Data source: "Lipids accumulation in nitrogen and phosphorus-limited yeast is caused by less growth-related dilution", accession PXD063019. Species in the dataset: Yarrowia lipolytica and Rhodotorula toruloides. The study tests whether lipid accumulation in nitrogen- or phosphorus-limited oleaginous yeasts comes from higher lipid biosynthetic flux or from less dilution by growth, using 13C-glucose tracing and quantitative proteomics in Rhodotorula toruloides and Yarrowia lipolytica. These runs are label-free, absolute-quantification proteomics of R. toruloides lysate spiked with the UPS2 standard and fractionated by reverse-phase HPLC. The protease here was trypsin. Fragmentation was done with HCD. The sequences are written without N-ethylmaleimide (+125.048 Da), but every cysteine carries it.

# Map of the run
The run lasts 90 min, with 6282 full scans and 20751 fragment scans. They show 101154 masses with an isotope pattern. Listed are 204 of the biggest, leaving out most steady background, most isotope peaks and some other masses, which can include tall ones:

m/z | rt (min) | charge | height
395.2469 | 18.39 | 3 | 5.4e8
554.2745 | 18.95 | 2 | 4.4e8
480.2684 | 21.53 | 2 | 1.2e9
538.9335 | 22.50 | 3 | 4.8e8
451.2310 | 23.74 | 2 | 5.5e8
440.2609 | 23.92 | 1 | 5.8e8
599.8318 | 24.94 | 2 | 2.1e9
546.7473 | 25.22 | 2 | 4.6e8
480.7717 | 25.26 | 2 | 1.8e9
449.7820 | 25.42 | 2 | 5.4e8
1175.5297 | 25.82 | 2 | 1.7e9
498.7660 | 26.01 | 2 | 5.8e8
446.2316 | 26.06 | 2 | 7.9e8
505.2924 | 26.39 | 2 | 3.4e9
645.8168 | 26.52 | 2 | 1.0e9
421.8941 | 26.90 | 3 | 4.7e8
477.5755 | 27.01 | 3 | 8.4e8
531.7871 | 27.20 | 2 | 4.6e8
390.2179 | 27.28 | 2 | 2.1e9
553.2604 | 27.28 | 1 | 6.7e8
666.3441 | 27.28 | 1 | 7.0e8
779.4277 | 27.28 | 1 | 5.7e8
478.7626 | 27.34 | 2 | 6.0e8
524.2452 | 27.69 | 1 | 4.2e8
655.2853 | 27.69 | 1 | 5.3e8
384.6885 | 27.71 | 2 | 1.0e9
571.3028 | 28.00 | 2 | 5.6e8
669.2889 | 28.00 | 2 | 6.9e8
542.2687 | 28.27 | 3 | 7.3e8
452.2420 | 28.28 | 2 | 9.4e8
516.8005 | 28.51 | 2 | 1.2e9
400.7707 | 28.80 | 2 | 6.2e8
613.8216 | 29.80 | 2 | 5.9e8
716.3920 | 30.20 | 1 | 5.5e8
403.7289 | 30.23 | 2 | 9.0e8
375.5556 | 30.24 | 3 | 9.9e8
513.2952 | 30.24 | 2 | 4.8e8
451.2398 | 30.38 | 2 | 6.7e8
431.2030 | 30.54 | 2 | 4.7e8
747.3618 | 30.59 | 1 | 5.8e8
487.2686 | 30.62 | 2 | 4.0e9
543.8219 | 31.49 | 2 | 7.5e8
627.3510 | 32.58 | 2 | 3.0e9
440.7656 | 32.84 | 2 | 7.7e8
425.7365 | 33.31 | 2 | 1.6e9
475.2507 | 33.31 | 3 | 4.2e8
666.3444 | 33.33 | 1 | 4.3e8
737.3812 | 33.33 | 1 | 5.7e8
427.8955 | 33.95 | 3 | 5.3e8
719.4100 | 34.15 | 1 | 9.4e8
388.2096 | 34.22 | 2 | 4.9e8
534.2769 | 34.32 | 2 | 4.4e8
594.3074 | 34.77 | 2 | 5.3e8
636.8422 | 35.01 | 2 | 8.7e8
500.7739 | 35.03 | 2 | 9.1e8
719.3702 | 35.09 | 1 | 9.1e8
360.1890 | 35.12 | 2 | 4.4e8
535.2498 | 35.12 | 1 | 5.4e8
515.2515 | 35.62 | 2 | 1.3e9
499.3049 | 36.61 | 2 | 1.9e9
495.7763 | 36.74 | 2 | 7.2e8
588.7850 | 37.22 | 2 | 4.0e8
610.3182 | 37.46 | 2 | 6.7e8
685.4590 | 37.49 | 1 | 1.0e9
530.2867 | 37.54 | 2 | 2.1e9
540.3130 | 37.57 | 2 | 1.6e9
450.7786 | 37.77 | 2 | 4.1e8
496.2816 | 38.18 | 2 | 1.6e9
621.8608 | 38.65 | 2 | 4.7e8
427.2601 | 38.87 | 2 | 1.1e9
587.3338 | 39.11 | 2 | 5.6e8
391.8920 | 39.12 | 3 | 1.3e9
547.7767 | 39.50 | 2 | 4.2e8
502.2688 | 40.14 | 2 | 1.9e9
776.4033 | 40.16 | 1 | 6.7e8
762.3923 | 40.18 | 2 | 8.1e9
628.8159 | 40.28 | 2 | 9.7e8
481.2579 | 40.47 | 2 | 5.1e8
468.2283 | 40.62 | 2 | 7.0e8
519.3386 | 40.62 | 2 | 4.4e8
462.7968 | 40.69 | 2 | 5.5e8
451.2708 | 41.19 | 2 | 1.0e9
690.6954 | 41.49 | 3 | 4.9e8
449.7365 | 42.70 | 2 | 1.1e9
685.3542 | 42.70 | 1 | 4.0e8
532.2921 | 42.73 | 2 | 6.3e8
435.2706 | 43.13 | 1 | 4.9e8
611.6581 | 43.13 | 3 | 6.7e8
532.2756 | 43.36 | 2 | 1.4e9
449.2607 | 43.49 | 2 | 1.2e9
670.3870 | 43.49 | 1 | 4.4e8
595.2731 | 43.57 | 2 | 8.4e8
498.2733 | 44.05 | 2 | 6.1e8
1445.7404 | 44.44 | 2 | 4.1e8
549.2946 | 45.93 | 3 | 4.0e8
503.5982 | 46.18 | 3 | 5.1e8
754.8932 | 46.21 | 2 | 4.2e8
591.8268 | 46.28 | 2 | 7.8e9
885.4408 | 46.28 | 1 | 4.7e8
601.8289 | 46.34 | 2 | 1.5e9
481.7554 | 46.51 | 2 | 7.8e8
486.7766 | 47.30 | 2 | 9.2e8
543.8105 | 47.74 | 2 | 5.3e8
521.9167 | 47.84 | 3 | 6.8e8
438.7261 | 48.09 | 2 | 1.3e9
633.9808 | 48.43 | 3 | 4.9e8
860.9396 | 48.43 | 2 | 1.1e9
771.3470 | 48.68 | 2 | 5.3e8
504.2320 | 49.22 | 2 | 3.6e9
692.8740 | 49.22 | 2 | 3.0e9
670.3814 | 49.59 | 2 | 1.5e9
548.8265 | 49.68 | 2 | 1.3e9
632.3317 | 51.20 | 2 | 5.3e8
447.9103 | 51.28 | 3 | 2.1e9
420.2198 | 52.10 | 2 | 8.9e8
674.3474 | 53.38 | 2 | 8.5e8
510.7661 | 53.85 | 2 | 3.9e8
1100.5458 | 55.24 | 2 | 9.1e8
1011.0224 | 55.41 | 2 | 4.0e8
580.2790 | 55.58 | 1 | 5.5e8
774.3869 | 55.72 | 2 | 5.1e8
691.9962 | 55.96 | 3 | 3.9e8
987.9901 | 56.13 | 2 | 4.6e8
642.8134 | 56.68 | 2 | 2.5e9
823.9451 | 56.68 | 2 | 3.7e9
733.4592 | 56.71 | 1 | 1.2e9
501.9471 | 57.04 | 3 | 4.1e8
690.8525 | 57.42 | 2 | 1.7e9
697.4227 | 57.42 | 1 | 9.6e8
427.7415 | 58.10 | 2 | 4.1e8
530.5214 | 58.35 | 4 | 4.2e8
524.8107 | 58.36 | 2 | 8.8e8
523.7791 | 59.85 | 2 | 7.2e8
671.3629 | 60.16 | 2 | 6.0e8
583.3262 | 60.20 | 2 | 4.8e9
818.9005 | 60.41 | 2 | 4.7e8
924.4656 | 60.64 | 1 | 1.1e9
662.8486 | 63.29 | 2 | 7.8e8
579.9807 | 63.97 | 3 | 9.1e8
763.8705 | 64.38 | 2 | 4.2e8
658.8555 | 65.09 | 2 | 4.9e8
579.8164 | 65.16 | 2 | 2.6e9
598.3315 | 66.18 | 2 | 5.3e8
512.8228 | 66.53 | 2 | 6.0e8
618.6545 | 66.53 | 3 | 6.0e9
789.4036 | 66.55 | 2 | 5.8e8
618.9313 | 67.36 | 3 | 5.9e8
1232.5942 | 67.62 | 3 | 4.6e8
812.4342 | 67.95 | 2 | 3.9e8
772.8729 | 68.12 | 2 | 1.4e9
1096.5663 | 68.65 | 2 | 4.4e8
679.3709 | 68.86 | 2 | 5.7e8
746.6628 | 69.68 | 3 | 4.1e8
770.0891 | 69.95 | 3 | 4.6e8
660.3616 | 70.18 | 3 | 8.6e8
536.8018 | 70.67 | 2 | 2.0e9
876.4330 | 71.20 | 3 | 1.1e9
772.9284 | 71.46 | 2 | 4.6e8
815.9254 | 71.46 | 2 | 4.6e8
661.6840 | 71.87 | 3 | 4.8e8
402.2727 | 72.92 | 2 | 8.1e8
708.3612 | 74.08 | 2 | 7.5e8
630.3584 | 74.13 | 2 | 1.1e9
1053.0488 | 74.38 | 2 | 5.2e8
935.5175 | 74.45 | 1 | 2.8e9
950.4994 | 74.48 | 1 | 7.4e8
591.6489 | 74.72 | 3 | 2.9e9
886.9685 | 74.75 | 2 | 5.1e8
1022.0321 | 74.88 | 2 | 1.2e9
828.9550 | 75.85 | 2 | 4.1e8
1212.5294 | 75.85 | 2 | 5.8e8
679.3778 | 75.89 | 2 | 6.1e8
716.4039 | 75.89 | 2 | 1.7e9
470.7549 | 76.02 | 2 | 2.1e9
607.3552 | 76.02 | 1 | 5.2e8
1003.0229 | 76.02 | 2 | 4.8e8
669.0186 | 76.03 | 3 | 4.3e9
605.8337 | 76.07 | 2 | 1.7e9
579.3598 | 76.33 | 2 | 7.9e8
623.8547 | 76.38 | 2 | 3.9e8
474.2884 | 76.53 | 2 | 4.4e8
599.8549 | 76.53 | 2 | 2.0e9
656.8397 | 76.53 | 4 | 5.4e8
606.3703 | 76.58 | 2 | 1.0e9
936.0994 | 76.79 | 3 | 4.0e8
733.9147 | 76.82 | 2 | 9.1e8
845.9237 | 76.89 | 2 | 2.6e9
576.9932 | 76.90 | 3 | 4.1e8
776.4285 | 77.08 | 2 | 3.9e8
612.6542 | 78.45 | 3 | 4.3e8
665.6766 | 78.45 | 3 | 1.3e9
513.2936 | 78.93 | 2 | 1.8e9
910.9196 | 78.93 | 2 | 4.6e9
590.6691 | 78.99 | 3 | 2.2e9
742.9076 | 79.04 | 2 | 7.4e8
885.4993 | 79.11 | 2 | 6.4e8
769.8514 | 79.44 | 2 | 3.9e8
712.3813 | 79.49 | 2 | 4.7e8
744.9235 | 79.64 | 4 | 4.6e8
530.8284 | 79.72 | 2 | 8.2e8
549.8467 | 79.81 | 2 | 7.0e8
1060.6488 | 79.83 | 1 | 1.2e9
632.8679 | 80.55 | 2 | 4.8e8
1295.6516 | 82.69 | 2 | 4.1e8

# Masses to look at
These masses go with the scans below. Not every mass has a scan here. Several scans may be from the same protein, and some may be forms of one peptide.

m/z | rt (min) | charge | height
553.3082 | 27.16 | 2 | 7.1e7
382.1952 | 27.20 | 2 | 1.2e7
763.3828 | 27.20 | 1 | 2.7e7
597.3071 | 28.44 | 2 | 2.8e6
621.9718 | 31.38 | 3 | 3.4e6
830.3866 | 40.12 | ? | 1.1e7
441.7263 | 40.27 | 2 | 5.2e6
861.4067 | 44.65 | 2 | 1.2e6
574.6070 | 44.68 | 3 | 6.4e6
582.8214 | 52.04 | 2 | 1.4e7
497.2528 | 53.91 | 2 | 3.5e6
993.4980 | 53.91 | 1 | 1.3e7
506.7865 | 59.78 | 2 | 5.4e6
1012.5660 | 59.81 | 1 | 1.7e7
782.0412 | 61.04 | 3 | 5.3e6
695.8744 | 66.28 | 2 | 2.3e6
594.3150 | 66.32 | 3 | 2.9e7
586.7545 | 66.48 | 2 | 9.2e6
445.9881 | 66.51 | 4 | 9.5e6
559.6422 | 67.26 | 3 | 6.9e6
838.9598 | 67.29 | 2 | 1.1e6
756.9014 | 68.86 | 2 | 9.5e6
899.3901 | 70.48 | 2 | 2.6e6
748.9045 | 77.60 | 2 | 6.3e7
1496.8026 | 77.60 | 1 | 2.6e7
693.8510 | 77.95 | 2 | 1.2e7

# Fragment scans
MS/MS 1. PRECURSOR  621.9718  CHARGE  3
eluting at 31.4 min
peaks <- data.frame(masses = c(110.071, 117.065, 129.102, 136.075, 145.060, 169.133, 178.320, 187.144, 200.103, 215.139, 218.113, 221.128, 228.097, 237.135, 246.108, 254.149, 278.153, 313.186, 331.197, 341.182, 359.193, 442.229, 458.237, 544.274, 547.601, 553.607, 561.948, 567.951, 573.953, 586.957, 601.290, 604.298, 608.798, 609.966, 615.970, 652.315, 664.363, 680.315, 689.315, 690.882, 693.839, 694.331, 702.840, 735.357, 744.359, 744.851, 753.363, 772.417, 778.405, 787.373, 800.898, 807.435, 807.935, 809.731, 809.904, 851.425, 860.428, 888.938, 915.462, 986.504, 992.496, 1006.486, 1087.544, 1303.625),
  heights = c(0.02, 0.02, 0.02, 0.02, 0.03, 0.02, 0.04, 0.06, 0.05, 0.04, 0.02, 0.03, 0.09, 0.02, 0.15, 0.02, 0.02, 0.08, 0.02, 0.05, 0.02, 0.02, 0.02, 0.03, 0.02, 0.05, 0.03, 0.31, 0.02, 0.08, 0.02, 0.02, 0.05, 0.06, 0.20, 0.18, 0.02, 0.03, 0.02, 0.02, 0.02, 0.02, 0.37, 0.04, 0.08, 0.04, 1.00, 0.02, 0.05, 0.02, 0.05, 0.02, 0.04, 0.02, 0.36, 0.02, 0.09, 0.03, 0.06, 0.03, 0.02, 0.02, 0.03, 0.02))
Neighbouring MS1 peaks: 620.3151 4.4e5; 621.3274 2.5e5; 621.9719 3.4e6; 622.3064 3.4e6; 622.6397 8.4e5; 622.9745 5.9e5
Annotated peaks: 753.363 = y13²⁺ | 702.840 = y12²⁺ | 809.904 = y14²⁺ | 615.970 = precursor-H2O³⁺ | 652.315 = y11²⁺ | 246.108 = b3 | 228.097 = b3-H2O | 860.428 = y15²⁺ | 187.144 = int(TL-CO) | 915.462 = y7 | 341.182 = b4-H2O | 778.405 = y6 | 800.898 = y14-H2O²⁺ | 608.798 = y10²⁺ | 744.851 = y13-NH3²⁺ | 215.139 = int(TL) | 544.274 = y9²⁺ | 986.504 = y8 | 145.060 = b2 | 888.938 = y16²⁺ | 1087.544 = y9 | 442.229 = b5-H2O | 110.071 = H immonium | 693.839 = y12-H2O²⁺ | 218.113 = a3 | 278.153 = y2 | 851.425 = y15-H2O²⁺ | 1303.625 = y11 | 331.197 = a4 | 117.065 = a2 | 458.237 = y7²⁺ | 129.102 = y1-H2O | 359.193 = b4 | 573.953 = y15³⁺ | 664.363 = y5 | 694.331 = y12-NH3²⁺
Peptide: SGTLTTSETAHNMRVMK, probability 0.99
Protein: Elongation factor 2 (AAT19DRAFT_14093, A0A2T0AAN7)

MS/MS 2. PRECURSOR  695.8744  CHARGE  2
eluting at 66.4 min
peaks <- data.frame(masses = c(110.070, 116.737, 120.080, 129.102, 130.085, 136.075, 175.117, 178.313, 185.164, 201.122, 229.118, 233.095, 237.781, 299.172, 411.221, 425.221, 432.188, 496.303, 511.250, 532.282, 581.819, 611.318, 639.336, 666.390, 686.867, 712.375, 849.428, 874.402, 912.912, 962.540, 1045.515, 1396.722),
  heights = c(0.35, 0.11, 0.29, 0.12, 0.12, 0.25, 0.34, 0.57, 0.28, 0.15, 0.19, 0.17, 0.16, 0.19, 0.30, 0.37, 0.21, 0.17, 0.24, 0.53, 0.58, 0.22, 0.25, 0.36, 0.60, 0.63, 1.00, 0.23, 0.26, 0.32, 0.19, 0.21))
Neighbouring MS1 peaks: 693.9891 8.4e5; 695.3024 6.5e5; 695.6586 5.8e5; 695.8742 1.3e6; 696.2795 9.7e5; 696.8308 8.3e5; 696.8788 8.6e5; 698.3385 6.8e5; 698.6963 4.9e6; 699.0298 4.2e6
Annotated peaks: 849.428 = y7 | 712.375 = y6 | 686.867 = precursor-H2O²⁺ | 581.819 = y10²⁺ | 532.282 = y9²⁺ | 425.221 = y7²⁺ | 110.070 = H immonium | 175.117 = y1 | 411.221 = b4-H2O | 639.336 = y11²⁺ | 611.318 = y5 | 229.118 = b2 | 496.303 = y4 | 201.122 = a2
Peptide: LDVTLHTDAIHR, probability 0.99
Protein: Elongation factor 2 (AAT19DRAFT_14093, A0A2T0AAN7)

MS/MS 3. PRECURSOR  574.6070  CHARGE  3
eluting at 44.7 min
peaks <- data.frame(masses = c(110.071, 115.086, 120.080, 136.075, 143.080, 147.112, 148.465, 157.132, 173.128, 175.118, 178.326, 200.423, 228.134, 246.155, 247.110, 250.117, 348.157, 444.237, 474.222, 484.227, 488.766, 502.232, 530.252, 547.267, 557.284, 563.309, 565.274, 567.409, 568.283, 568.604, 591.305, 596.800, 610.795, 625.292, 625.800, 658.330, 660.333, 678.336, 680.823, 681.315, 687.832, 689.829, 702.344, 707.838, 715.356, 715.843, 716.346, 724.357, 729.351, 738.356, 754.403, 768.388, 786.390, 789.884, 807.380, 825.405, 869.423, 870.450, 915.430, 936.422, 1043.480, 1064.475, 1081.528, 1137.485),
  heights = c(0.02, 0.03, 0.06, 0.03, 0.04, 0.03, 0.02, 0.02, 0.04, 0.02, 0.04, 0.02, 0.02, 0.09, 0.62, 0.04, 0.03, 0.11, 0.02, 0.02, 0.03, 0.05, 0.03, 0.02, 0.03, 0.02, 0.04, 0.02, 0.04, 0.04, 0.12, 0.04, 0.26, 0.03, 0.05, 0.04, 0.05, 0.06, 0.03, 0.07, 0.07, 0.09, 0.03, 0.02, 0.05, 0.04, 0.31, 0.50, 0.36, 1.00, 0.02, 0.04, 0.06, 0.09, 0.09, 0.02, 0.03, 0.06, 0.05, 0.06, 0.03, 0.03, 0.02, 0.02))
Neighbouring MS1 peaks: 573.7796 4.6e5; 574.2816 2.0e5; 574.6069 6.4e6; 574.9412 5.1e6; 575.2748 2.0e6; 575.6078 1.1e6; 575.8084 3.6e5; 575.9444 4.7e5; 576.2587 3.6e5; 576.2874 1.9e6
Annotated peaks: 738.356 = b13²⁺ | 247.110 = y2 | 729.351 = b13-H2O²⁺ | 610.795 = b10²⁺ | 591.305 = b5 | 444.237 = b4 | 807.380 = b7 | 687.832 = b12²⁺ | 786.390 = y7 | 678.336 = b6 | 936.422 = b8 | 120.080 = F immonium | 502.232 = y5 | 915.430 = y8 | 660.333 = b6-H2O | 658.330 = y6 | 768.388 = y7-H2O | 568.604 = precursor-H2O³⁺ | 1064.475 = b9 | 348.157 = y3 | 563.309 = a5 | 484.227 = y5-H2O
Peptide: RGMVFSEEQRPGTPM, probability 0.99
Protein: Elongation factor 2 (AAT19DRAFT_14093, A0A2T0AAN7)

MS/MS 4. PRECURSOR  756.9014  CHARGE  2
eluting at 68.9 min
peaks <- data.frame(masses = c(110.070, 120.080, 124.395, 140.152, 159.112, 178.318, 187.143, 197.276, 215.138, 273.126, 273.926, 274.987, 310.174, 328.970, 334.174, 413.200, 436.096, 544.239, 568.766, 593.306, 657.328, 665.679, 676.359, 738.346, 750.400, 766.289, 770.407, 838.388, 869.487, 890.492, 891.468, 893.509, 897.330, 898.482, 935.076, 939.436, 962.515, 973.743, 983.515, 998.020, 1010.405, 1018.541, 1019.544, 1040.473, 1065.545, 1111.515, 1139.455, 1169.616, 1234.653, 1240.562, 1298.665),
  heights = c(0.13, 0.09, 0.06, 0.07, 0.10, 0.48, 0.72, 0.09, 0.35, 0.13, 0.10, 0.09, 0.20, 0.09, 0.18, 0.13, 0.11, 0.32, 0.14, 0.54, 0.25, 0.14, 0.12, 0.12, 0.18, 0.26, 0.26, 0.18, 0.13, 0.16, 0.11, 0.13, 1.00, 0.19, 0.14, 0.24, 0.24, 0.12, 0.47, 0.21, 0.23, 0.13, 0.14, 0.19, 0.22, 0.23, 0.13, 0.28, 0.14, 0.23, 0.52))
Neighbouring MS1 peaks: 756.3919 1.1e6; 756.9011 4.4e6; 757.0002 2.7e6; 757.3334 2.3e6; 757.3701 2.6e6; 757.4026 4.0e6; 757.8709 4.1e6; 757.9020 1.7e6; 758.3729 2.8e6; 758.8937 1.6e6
Annotated peaks: 187.143 = a2 | 1298.665 = y11 | 983.515 = y8 | 215.138 = b2 | 544.239 = y4 | 1169.616 = y10 | 770.407 = y6 | 657.328 = y5 | 1065.545 = y9-NH3 | 310.174 = y2 | 1234.653 = y11-CH4SO | 413.200 = b4-H2O
Peptide: TIESVNVIISM(+15.99)YK, probability 0.99
Protein: Elongation factor 2 (AAT19DRAFT_14093, A0A2T0AAN7)

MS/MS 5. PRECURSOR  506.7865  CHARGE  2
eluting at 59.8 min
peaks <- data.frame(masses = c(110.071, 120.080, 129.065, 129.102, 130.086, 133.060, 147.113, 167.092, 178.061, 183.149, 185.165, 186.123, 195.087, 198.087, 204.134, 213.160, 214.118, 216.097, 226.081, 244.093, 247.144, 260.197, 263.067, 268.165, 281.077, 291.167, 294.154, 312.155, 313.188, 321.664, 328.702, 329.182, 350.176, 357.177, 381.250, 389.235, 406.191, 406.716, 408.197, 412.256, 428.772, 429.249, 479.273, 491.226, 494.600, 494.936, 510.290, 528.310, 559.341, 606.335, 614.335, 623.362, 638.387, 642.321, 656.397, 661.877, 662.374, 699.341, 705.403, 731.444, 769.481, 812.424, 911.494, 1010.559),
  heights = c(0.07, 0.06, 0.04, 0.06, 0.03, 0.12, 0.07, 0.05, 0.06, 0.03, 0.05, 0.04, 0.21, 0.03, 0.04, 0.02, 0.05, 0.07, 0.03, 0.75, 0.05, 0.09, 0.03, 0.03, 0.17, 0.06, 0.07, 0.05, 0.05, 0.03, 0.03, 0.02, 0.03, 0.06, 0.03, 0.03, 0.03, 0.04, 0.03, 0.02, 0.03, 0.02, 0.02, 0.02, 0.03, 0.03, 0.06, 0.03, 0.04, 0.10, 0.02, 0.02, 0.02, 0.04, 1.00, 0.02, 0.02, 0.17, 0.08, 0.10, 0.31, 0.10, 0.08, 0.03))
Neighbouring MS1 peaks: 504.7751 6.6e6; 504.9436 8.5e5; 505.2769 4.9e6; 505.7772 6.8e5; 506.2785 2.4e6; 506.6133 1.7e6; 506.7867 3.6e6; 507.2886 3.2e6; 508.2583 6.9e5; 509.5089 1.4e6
Annotated peaks: 656.397 = y6 | 244.093 = b2 | 769.481 = y7 | 147.113 = y1 | 216.097 = a2 | 129.102 = y1-H2O | 510.290 = int(PGLLE) | 357.177 = b3 | 559.341 = y5 | 226.081 = b2-H2O | 268.165 = int(IPG) | 328.702 = y6²⁺ | 381.250 = int(IPGL) | 389.235 = y3 | 130.086 = y1-NH3 | 329.182 = a3 | 638.387 = y6-H2O
Peptide: DQIPGLLEK, probability 0.95
Protein: Elongation factor 2 (AAT19DRAFT_14093, A0A2T0AAN7)
Probably co-isolated: GHVNVVVIGHVDSGK (3+), giving 195.087 = b2 | 204.134 = y2 | 291.167 = y3 | 294.154 = b3 | 406.191 = y4 | 408.197 = b4 | 606.335 = b6 | 642.321 = y6 | 699.341 = y7 | 705.403 = b7 | 812.424 = y8 | 911.494 = y9 | 1010.559 = y10

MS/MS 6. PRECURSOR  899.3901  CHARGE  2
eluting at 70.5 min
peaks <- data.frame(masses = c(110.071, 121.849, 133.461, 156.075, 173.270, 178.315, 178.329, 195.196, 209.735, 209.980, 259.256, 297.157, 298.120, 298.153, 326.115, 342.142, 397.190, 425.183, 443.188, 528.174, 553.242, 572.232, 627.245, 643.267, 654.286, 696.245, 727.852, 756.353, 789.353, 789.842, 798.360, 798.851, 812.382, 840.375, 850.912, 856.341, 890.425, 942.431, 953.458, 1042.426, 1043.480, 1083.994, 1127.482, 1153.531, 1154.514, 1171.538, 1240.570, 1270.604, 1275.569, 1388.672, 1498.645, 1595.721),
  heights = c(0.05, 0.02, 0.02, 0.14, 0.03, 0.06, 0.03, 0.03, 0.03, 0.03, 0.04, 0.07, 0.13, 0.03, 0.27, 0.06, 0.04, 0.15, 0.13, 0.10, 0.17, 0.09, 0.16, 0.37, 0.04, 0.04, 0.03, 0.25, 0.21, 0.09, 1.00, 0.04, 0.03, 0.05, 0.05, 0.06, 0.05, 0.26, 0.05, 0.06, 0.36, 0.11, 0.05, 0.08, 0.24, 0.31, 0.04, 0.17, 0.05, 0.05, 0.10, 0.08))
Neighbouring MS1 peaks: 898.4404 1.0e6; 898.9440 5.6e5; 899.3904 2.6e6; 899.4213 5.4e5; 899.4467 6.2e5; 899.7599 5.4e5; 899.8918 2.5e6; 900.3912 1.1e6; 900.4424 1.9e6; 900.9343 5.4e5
Annotated peaks: 798.360 = y13²⁺ | 643.267 = y6 | 1043.480 = y9 | 1171.538 = y10 | 326.115 = int(PC) | 942.431 = y8 | 756.353 = y7 | 1154.514 = y10-NH3 | 789.353 = y13-H2O²⁺ | 1270.604 = y11 | 553.242 = int(PCVQ) | 627.245 = b5 | 425.183 = y4-H2O | 156.075 = y1 | 443.188 = y4 | 298.120 = int(PC-CO) | 1498.645 = y12 | 528.174 = b4 | 789.842 = y13-NH3²⁺ | 572.232 = y5 | 1153.531 = y10-H2O | 1595.721 = y13 | 342.142 = y3 | 856.341 = b7 | 1042.426 = b8 | 840.375 = int(PCVQTW) | 110.071 = H immonium
Peptide: SDPCVQTWIAETGEH, probability 0.99
Protein: Elongation factor 2 (AAT19DRAFT_14093, A0A2T0AAN7)

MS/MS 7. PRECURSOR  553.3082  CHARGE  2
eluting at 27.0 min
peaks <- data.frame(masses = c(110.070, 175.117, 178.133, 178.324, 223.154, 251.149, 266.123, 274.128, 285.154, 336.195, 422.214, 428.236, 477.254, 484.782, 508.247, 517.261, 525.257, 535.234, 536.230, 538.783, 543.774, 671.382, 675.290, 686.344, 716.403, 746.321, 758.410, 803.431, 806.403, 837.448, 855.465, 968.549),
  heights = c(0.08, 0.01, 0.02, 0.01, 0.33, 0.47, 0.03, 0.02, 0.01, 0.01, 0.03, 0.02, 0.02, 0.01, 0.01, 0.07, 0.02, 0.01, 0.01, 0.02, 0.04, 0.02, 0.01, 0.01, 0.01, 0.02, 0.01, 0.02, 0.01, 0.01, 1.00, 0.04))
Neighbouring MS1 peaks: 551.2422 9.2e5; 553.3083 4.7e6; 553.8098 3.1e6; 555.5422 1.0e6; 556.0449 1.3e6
Annotated peaks: 855.465 = y8 | 251.149 = b2 | 223.154 = a2 | 110.070 = H immonium | 968.549 = y9 | 671.382 = y6 | 428.236 = y8²⁺ | 803.431 = b8 | 758.410 = y7 | 175.117 = y1 | 336.195 = y6²⁺ | 837.448 = y8-H2O | 484.782 = y9²⁺
Peptide: HLPSPVTAQR, probability 0.99
Protein: Elongation factor 2 (AAT19DRAFT_14093, A0A2T0AAN7)

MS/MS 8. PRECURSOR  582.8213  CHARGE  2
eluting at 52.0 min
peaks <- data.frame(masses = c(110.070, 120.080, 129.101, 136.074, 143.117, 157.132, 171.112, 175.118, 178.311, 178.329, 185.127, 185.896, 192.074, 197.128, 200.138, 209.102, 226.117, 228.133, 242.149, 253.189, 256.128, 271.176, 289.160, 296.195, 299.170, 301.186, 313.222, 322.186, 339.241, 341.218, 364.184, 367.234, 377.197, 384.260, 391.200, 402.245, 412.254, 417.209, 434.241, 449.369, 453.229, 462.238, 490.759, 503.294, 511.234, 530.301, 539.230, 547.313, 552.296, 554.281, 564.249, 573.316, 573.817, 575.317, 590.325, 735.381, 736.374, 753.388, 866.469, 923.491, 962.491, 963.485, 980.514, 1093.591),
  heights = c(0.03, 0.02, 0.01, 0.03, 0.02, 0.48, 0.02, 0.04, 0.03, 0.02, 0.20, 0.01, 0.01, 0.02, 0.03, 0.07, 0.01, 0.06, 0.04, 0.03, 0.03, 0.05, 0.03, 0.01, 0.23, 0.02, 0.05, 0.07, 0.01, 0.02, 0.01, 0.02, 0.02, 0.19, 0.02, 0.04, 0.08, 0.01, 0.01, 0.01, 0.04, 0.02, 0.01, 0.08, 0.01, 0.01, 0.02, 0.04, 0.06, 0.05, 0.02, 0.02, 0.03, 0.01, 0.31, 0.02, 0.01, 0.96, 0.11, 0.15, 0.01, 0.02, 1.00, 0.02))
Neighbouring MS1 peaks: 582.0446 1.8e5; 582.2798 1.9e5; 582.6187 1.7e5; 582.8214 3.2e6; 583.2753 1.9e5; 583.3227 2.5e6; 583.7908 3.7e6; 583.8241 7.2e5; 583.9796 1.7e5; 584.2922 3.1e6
Annotated peaks: 980.514 = y9 | 753.388 = y6 | 157.132 = a2 | 590.325 = y5 | 299.170 = b4 | 185.127 = b2 | 384.260 = a5 | 923.491 = y8 | 866.469 = y7 | 412.254 = b5 | 503.294 = y4 | 228.133 = int(LN) | 271.176 = a4 | 175.118 = y1 | 402.245 = y3 | 242.149 = b3 | 200.138 = int(LN-CO) | 573.817 = precursor-H2O²⁺ | 289.160 = y2 | 136.074 = Y immonium | 143.117 = int(LG-CO) | 341.218 = int(LGGI) | 963.485 = y9-NH3 | 377.197 = y6²⁺ | 735.381 = y6-H2O | 171.112 = int(LG) | 1093.591 = y10 | 575.317 = b6 | 490.759 = y9²⁺ | 364.184 = int(IYS)
Peptide: ALGGIYSTLNR, probability 0.99
Protein: Elongation factor 2 (AAT19DRAFT_14093, A0A2T0AAN7)

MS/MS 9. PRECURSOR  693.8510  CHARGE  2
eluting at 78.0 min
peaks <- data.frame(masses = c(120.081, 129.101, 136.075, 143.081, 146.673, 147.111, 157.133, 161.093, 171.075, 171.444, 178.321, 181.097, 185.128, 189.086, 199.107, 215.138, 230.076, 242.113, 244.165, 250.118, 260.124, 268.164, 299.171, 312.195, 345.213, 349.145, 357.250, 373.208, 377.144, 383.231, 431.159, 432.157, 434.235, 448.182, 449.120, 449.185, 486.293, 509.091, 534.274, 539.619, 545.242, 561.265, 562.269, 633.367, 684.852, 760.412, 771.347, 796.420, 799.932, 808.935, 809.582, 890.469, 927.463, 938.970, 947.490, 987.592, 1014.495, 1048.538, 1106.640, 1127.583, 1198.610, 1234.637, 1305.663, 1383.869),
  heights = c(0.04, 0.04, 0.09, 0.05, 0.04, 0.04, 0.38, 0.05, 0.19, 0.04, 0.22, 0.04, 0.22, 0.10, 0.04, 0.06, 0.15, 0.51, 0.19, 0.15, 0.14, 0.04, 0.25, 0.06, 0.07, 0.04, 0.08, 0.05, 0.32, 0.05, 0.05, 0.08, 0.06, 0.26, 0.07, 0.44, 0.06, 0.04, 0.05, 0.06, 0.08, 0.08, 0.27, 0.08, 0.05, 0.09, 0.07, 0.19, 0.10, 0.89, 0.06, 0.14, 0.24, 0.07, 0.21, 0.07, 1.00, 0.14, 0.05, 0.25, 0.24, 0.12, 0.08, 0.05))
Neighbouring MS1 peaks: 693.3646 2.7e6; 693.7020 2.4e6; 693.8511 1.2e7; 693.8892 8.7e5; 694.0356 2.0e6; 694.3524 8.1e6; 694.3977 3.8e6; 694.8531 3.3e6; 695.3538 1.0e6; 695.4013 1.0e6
Annotated peaks: 1014.495 = y8 | 242.113 = b3-H2O | 1127.583 = y9 | 1198.610 = y10 | 927.463 = y7 | 796.420 = y6 | 171.075 = b2-H2O | 244.165 = y2 | 260.124 = b3 | 189.086 = b2 | 136.075 = Y immonium | 633.367 = y5 | 357.250 = y3 | 345.213 = a4 | 486.293 = y4 | 684.852 = precursor-H2O²⁺ | 373.208 = b4 | 161.093 = a2 | 120.081 = F immonium | 129.101 = y1-H2O | 147.111 = y1
Peptide: STAISMYFELPK, probability 0.99
Protein: Elongation factor 2 (AAT19DRAFT_14093, A0A2T0AAN7)

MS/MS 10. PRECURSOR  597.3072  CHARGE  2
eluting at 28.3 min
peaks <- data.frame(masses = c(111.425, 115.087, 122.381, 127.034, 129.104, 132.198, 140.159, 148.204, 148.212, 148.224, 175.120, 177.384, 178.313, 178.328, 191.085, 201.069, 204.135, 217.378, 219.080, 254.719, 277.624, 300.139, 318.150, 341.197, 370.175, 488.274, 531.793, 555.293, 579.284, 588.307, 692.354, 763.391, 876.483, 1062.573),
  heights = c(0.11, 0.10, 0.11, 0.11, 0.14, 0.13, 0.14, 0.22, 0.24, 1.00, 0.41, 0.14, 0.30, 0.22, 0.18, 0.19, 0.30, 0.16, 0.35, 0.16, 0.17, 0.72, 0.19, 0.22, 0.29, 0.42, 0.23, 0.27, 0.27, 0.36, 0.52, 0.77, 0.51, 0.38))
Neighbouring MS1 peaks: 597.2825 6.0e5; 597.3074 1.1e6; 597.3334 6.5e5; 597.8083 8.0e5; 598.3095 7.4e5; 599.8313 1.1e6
Annotated peaks: 763.391 = y7 | 300.139 = b3-H2O | 692.354 = y6 | 876.483 = y8 | 488.274 = y9²⁺ | 1062.573 = y10 | 588.307 = precursor-H2O²⁺ | 219.080 = b2 | 204.135 = y2 | 555.293 = y5 | 531.793 = y10²⁺ | 341.197 = y3 | 201.069 = b2-H2O | 318.150 = b3 | 191.085 = a2 | 129.104 = y1-H2O
Peptide: MSVIAHVDHGK, probability 0.99
Protein: Elongation factor 2 (AAT19DRAFT_14093, A0A2T0AAN7)

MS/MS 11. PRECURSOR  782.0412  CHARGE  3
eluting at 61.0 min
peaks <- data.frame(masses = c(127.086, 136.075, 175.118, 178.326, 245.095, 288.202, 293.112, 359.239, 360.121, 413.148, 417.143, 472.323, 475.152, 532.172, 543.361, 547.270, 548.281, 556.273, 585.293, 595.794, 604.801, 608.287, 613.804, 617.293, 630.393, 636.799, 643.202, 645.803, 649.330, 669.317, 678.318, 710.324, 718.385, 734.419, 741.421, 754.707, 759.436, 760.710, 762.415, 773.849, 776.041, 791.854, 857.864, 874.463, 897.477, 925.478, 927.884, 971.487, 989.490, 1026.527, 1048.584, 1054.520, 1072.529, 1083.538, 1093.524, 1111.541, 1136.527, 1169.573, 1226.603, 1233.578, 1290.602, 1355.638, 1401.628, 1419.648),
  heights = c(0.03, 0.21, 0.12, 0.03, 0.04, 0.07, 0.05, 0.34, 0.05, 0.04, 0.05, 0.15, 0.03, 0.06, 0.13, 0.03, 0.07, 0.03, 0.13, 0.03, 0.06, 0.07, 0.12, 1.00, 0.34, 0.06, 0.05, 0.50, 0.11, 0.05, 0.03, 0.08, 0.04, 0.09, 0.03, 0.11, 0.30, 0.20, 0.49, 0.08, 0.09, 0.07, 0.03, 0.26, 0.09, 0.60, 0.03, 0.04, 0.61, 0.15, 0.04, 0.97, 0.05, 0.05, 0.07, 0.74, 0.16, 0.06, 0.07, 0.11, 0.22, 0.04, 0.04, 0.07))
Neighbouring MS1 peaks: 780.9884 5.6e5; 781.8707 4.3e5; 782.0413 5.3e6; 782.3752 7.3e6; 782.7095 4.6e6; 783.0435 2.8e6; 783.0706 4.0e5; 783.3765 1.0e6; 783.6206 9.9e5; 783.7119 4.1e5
Annotated peaks: 617.293 = y11²⁺ | 1054.520 = b8 | 1111.541 = b9 | 989.490 = y9 | 925.478 = b7 | 645.803 = y12²⁺ | 762.415 = b6 | 630.393 = y6 | 359.239 = y3 | 759.436 = y7 | 874.463 = y8 | 1290.602 = y12 | 136.075 = Y immonium | 760.710 = precursor-CH4SO³⁺ | 1136.527 = y10 | 472.323 = y4 | 1026.527 = a8 | 585.293 = y11-CH4SO²⁺ | 543.361 = y5 | 613.804 = y12-CH4SO²⁺ | 175.118 = y1 | 1233.578 = y11 | 649.330 = b5 | 734.419 = a6 | 776.041 = precursor-H2O³⁺ | 897.477 = a7 | 710.324 = y13²⁺ | 548.281 = b4 | 288.202 = y2 | 791.854 = y14²⁺ | 1093.524 = b9-H2O | 1419.648 = y13 | 608.287 = y11-H2O²⁺ | 1226.603 = y12-CH4SO | 1169.573 = y11-CH4SO | 636.799 = y12-H2O²⁺ | 604.801 = b10²⁺ | 293.112 = int(YE) | 1072.529 = y10-CH4SO | 669.317 = b11-H2O²⁺ | 360.121 = int(PM(+15.99)D) | 417.143 = int(GPM(+15.99)D) | 1401.628 = y13-H2O | 1355.638 = b11 | 245.095 = int(PM(+15.99)) | 971.487 = y9-H2O | 547.270 = b9-H2O²⁺ | 595.794 = b10-H2O²⁺ | 678.318 = b11²⁺ | 556.273 = b9²⁺ | 857.864 = b14²⁺ | 741.421 = y7-H2O | 475.152 = int(PM(+15.99)DD)
Peptide: YRVETLYEGPM(+15.99)DDESAIAIR, probability 0.99
Protein: Elongation factor 2 (AAT19DRAFT_14093, A0A2T0AAN7)

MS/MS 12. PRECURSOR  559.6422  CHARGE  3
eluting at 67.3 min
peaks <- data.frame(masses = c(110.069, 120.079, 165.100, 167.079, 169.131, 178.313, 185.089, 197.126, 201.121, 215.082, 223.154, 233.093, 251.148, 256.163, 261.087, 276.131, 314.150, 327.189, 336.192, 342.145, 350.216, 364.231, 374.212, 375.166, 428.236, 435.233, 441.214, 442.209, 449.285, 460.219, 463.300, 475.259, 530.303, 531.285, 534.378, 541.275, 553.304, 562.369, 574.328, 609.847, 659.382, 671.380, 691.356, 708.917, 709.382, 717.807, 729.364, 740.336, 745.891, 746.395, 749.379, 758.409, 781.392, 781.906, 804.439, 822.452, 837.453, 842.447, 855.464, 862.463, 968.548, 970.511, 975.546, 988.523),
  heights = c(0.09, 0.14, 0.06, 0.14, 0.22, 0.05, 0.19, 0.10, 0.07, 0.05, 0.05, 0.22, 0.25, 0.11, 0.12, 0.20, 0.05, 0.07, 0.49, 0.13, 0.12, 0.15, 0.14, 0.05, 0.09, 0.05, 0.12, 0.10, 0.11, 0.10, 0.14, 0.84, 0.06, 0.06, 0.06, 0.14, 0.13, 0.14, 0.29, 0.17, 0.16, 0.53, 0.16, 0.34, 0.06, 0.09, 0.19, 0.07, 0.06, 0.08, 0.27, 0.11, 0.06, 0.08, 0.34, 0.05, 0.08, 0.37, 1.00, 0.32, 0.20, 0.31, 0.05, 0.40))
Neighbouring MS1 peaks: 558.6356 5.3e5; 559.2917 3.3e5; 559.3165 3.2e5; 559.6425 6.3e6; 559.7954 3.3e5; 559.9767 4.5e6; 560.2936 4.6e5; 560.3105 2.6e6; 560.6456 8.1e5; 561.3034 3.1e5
Against scan 7, the neutral mass is about 571.30 Da heavier. The peaks in common include that scan's y6, y6²⁺, y7, y8, y8²⁺ and y9. Moved by the same mass: scan 7's b2 to 822.452 (b7 here).
Annotated peaks: 855.464 = y8 | 475.259 = y4 | 671.380 = y6 | 336.192 = y6²⁺ | 988.523 = b9-H2O | 708.917 = y13²⁺ | 804.439 = b7-H2O | 574.328 = y5 | 251.148 = int(IH) | 233.093 = a2 | 169.131 = int(PV-CO) | 968.548 = y9 | 185.089 = int(PS) | 609.847 = y11²⁺ | 659.382 = y12²⁺ | 691.356 = b6-H2O | 364.231 = int(IHL) | 463.300 = int(VIHL) | 167.079 = int(PS-H2O) | 374.212 = y3 | 342.145 = b3-H2O | 553.304 = y10²⁺ | 350.216 = int(VIH) | 261.087 = b2 | 441.214 = b4-H2O | 758.409 = y7 | 449.285 = int(VVIH) | 197.126 = int(PV) | 428.236 = y8²⁺ | 110.069 = H immonium | 837.453 = y8-H2O | 201.121 = int(VT) | 327.189 = y6-H2O²⁺ | 435.233 = int(HLPS) | 223.154 = int(IH-CO) | 822.452 = b7
Peptide: EMVVIHLPSPVTAQR, probability 0.99
Protein: Elongation factor 2 (AAT19DRAFT_14093, A0A2T0AAN7)

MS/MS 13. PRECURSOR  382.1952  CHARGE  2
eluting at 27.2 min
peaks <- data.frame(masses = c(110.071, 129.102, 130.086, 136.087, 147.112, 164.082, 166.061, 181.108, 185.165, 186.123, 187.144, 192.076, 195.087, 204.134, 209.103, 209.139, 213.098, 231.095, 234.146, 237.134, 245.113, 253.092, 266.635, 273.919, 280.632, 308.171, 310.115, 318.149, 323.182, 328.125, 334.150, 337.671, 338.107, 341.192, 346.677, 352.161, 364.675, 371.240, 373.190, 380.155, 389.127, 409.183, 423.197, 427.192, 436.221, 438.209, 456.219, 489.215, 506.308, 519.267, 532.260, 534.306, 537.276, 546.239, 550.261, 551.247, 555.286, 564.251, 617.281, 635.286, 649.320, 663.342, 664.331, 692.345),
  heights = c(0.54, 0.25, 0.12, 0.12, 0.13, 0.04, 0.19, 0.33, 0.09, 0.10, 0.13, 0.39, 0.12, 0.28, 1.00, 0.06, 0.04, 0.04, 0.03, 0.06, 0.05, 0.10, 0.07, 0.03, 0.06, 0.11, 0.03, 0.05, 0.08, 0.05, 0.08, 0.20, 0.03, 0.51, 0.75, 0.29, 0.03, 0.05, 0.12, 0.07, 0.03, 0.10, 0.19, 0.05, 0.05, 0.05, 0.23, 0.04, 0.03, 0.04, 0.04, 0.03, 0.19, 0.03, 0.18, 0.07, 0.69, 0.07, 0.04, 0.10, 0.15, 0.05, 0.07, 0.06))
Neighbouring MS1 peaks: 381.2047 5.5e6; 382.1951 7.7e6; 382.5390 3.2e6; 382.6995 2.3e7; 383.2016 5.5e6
Against scan 10, this peptide measures about 430.22 Da lighter. Shared peaks include scan 10's y2, y3, y5 and y6.
Annotated peaks: 209.103 = b2 | 346.677 = y6²⁺ | 555.286 = y5 | 110.071 = H immonium | 341.192 = y3 | 181.108 = a2 | 352.161 = int(HVD) | 204.134 = y2 | 129.102 = y1-H2O | 456.219 = y4 | 337.671 = y6-H2O²⁺ | 537.276 = y5-H2O | 423.197 = b4 | 147.112 = y1 | 195.087 = int(HG) | 130.086 = y1-NH3 | 373.190 = precursor-H2O²⁺ | 308.171 = b3 | 409.183 = int(VDHG) | 253.092 = int(DH) | 186.123 = y2-H2O | 323.182 = y3-H2O | 692.345 = y6 | 237.134 = int(HV) | 280.632 = b5²⁺ | 209.139 = int(HV-CO) | 438.209 = y4-H2O | 617.281 = b6 | 310.115 = int(DHG)
Peptide: AHVDHGK, probability 0.99
Protein: Elongation factor 2 (AAT19DRAFT_14093, A0A2T0AAN7)

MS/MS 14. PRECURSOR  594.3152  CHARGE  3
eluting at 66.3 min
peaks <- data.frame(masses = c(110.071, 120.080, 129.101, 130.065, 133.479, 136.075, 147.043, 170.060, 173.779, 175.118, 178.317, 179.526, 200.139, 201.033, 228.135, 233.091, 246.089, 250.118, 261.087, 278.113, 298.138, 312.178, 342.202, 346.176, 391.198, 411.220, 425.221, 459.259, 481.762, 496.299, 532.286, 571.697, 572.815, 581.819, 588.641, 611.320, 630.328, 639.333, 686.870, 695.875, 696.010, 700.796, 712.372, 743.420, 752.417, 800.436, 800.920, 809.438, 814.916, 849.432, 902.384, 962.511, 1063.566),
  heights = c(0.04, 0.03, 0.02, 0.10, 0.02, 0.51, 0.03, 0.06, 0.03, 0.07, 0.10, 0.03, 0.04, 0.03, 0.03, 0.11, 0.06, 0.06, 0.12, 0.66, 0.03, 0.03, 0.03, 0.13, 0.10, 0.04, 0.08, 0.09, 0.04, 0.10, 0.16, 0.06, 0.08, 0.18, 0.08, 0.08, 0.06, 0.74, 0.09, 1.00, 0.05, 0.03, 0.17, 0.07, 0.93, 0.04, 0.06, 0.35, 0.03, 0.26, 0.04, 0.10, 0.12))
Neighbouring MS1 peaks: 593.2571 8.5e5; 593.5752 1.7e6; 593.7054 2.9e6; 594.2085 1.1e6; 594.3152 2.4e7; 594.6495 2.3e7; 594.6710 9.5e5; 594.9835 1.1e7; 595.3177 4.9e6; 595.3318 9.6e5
Against scan 2, this peptide measures about 390.19 Da heavier. Shared peaks include that scan's y4, y5, y6, y7, y7²⁺, y9²⁺, y10²⁺ and y11²⁺.
Annotated peaks: 695.875 = y12²⁺ | 752.417 = y13²⁺ | 639.333 = y11²⁺ | 278.113 = b2 | 136.075 = Y immonium | 809.438 = y14²⁺ | 849.432 = y7 | 581.819 = y10²⁺ | 712.372 = y6 | 532.286 = y9²⁺ | 1063.566 = y9 | 261.087 = b2-NH3 | 391.198 = b3 | 496.299 = y4 | 962.511 = y8 | 686.870 = y12-H2O²⁺ | 588.641 = precursor-NH3³⁺ | 572.815 = y10-H2O²⁺ | 425.221 = y7²⁺ | 611.320 = y5 | 175.118 = y1 | 250.118 = a2 | 800.920 = y14-NH3²⁺ | 630.328 = y11-H2O²⁺ | 481.762 = y8²⁺ | 800.436 = y14-H2O²⁺ | 110.071 = H immonium | 200.139 = int(NI-CO) | 342.202 = int(ILD) | 228.135 = int(NI) | 312.178 = y2
Peptide: YNILDVTLHTDAIHR, probability 0.99
Protein: Elongation factor 2 (AAT19DRAFT_14093, A0A2T0AAN7)

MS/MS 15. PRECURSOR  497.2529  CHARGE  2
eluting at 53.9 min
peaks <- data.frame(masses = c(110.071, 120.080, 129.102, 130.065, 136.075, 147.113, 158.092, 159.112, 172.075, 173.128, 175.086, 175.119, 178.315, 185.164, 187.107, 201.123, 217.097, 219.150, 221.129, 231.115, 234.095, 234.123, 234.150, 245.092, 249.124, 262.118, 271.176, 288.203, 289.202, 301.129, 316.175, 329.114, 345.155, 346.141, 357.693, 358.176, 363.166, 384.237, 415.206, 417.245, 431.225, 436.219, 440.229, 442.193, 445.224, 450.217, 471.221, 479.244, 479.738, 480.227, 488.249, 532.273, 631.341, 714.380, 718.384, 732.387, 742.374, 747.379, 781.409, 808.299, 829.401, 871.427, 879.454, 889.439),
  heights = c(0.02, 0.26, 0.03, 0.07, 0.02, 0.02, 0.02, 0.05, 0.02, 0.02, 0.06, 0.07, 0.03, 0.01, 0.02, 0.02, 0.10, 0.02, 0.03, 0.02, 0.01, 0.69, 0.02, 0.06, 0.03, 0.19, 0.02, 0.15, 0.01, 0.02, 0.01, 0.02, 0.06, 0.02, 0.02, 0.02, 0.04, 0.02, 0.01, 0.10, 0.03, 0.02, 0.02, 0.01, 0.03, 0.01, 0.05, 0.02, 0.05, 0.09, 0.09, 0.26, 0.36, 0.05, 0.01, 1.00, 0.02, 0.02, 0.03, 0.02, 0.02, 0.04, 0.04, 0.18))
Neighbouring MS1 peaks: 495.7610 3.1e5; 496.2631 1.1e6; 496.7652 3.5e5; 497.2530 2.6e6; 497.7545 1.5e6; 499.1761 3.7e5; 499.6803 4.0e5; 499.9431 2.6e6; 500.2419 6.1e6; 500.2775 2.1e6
Annotated peaks: 732.387 = y6 | 234.123 = a2 | 631.341 = y5 | 120.080 = F immonium | 532.273 = y4 | 262.118 = b2 | 288.203 = y2 | 417.245 = y3 | 488.249 = precursor-H2O²⁺ | 175.119 = y1 | 345.155 = b3-H2O | 245.092 = b2-NH3 | 714.380 = y6-H2O | 363.166 = b3 | 879.454 = y7 | 431.225 = y7-H2O²⁺ | 249.124 = int(FT) | 221.129 = int(FT-CO) | 346.141 = b3-NH3 | 173.128 = int(TV-CO) | 440.229 = y7²⁺ | 357.693 = y6-H2O²⁺ | 271.176 = y2-NH3 | 158.092 = y1-NH3 | 201.123 = int(TV) | 231.115 = int(FT-H2O) | 316.175 = y5²⁺
Peptide: NFTVDEIR, probability 0.99
Protein: Elongation factor 2 (AAT19DRAFT_14093, A0A2T0AAN7)

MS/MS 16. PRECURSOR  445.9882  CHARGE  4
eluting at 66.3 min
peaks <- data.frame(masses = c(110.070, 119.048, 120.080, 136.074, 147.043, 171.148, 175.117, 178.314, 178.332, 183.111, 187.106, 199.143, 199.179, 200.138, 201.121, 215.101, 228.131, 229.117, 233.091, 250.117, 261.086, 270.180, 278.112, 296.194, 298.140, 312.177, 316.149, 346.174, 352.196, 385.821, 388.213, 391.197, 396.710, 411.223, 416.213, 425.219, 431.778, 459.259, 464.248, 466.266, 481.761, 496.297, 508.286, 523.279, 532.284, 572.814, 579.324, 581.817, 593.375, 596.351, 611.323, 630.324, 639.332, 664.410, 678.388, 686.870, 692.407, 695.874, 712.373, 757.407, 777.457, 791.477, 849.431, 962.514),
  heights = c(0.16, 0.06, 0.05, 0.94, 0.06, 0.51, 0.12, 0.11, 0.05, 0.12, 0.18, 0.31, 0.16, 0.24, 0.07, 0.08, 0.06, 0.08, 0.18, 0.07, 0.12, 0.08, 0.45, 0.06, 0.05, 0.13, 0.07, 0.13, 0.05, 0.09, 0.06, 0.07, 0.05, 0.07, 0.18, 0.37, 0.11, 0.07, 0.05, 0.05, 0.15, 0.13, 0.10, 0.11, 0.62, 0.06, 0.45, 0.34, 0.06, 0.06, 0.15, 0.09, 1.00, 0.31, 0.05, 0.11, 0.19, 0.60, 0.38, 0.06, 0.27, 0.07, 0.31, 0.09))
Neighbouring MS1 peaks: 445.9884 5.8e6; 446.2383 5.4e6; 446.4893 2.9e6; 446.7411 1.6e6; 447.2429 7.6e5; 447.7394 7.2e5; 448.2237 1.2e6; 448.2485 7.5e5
The same neutral mass as scan 14, in a different charge state and at about the same time. Shared peaks include scan 14's y7, y7²⁺, y8, y8²⁺, y9²⁺, y10²⁺, y11²⁺ and y12²⁺.
Annotated peaks: 639.332 = y11²⁺ | 136.074 = Y immonium | 532.284 = y9²⁺ | 695.874 = y12²⁺ | 278.112 = b2 | 712.373 = y6 | 425.219 = y7²⁺ | 581.817 = y10²⁺ | 849.431 = y7 | 200.138 = int(NI-CO) | 187.106 = int(DV-CO) | 416.213 = y7-H2O²⁺ | 110.070 = H immonium | 611.323 = y5 | 481.761 = y8²⁺ | 496.297 = y4 | 312.177 = y2 | 175.117 = y1 | 183.111 = int(VT-H2O) | 261.086 = b2-NH3 | 686.870 = y12-H2O²⁺ | 523.279 = y9-H2O²⁺ | 962.514 = y8 | 630.324 = y11-H2O²⁺ | 229.117 = int(LD) | 215.101 = int(DV) | 316.149 = int(DVT) | 250.117 = a2 | 391.197 = b3 | 201.121 = int(VT) | 572.814 = y10-H2O²⁺ | 228.131 = int(NI) | 388.213 = y10³⁺ | 298.140 = int(DVT-H2O) | 464.248 = y12³⁺ | 352.196 = int(TLH)
Peptide: YNILDVTLHTDAIHR, probability 0.99
Protein: Elongation factor 2 (AAT19DRAFT_14093, A0A2T0AAN7)

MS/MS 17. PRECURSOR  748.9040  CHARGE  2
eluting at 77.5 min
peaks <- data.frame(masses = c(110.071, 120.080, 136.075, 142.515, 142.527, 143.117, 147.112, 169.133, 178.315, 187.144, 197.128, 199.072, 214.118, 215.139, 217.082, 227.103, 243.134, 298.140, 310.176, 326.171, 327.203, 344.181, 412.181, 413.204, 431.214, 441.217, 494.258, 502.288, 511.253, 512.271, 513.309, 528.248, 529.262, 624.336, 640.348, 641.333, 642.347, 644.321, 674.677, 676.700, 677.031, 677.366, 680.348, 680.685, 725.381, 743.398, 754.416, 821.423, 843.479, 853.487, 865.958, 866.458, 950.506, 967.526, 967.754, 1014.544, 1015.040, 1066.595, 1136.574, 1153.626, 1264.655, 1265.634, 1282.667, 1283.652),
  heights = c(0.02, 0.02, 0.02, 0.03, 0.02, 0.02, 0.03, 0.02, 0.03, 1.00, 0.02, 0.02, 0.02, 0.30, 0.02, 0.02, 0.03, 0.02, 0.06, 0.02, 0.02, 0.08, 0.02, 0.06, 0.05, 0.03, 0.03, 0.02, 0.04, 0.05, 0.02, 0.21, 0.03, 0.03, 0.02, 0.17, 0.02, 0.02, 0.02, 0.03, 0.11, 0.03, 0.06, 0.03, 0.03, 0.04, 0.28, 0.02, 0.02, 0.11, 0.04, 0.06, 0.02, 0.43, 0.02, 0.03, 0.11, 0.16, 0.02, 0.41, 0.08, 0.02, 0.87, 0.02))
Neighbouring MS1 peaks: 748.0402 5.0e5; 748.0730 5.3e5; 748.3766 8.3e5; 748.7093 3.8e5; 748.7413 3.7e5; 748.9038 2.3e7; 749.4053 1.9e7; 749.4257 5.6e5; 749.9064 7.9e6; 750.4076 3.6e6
Compared with scan 4, the neutral mass is about 15.99 Da lighter. Shared peaks include scan 4's b2 and y2. Shifted by that mass: that scan's y4 to 528.248, y5 to 641.333, y6 to 754.416, y8 to 967.526, y10 to 1153.626.
Annotated peaks: 187.144 = a2 | 1282.667 = y11 | 967.526 = y8 | 1153.626 = y10 | 215.139 = b2 | 754.416 = y6 | 528.248 = y4 | 641.333 = y5 | 1066.595 = y9 | 853.487 = y7 | 344.181 = b3 | 1264.655 = y11-H2O | 310.176 = y2 | 413.204 = b4-H2O | 512.271 = b5-H2O | 431.214 = b4 | 743.398 = b7 | 441.217 = y3 | 725.381 = b7-H2O | 147.112 = y1 | 243.134 = int(IE) | 217.082 = int(ES) | 199.072 = int(ES-H2O) | 136.075 = Y immonium | 214.118 = int(VN) | 1265.634 = y11-NH3 | 197.128 = b2-H2O | 950.506 = y8-NH3 | 644.321 = b6 | 327.203 = int(NVI) | 326.171 = b3-H2O
Peptide: TIESVNVIISMYK, probability 0.99
Protein: Elongation factor 2 (AAT19DRAFT_14093, A0A2T0AAN7)

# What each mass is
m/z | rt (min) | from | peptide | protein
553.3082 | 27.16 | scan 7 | HLPSPVTAQR | Elongation factor 2 (A0A2T0AAN7)
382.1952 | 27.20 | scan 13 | AHVDHGK | Elongation factor 2 (A0A2T0AAN7)
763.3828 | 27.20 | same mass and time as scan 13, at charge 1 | AHVDHGK | Elongation factor 2 (A0A2T0AAN7)
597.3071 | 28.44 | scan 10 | MSVIAHVDHGK | Elongation factor 2 (A0A2T0AAN7)
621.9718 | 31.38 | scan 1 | SGTLTTSETAHNMRVMK | Elongation factor 2 (A0A2T0AAN7)
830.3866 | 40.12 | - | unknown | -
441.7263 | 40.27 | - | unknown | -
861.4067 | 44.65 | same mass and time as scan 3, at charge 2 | RGMVFSEEQRPGTPM | Elongation factor 2 (A0A2T0AAN7)
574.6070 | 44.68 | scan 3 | RGMVFSEEQRPGTPM | Elongation factor 2 (A0A2T0AAN7)
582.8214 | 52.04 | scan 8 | ALGGIYSTLNR | Elongation factor 2 (A0A2T0AAN7)
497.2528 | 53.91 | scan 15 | NFTVDEIR | Elongation factor 2 (A0A2T0AAN7)
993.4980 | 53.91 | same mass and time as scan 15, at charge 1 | NFTVDEIR | Elongation factor 2 (A0A2T0AAN7)
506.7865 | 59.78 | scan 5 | DQIPGLLEK | Elongation factor 2 (A0A2T0AAN7)
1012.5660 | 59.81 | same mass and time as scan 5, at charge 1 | DQIPGLLEK | Elongation factor 2 (A0A2T0AAN7)
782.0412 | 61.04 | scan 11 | YRVETLYEGPM(+15.99)DDESAIAIR | Elongation factor 2 (A0A2T0AAN7)
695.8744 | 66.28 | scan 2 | LDVTLHTDAIHR | Elongation factor 2 (A0A2T0AAN7)
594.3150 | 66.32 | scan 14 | YNILDVTLHTDAIHR | Elongation factor 2 (A0A2T0AAN7)
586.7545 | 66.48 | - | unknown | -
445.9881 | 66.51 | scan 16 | YNILDVTLHTDAIHR | Elongation factor 2 (A0A2T0AAN7)
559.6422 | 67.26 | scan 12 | EMVVIHLPSPVTAQR | Elongation factor 2 (A0A2T0AAN7)
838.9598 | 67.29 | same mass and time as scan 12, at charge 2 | EMVVIHLPSPVTAQR | Elongation factor 2 (A0A2T0AAN7)
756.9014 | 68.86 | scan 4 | TIESVNVIISM(+15.99)YK | Elongation factor 2 (A0A2T0AAN7)
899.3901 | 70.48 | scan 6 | SDPCVQTWIAETGEH | Elongation factor 2 (A0A2T0AAN7)
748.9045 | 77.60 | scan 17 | TIESVNVIISMYK | Elongation factor 2 (A0A2T0AAN7)
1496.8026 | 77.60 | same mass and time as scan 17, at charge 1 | TIESVNVIISMYK | Elongation factor 2 (A0A2T0AAN7)
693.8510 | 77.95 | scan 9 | STAISMYFELPK | Elongation factor 2 (A0A2T0AAN7)

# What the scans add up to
- Scans 1, 2, 3, 4, 5, 6, 7, 8, 9, 10, 11, 12, 13, 14, 15, 16 and 17: 15 peptides of Elongation factor 2 (AAT19DRAFT_14093, A0A2T0AAN7). These scans cover residues 47-54, 66-76, 116-127, 225-237, 338-346, 380-414, 510-526, 558-572, 730-744, 783-793 and 795-809 of its 886 residues.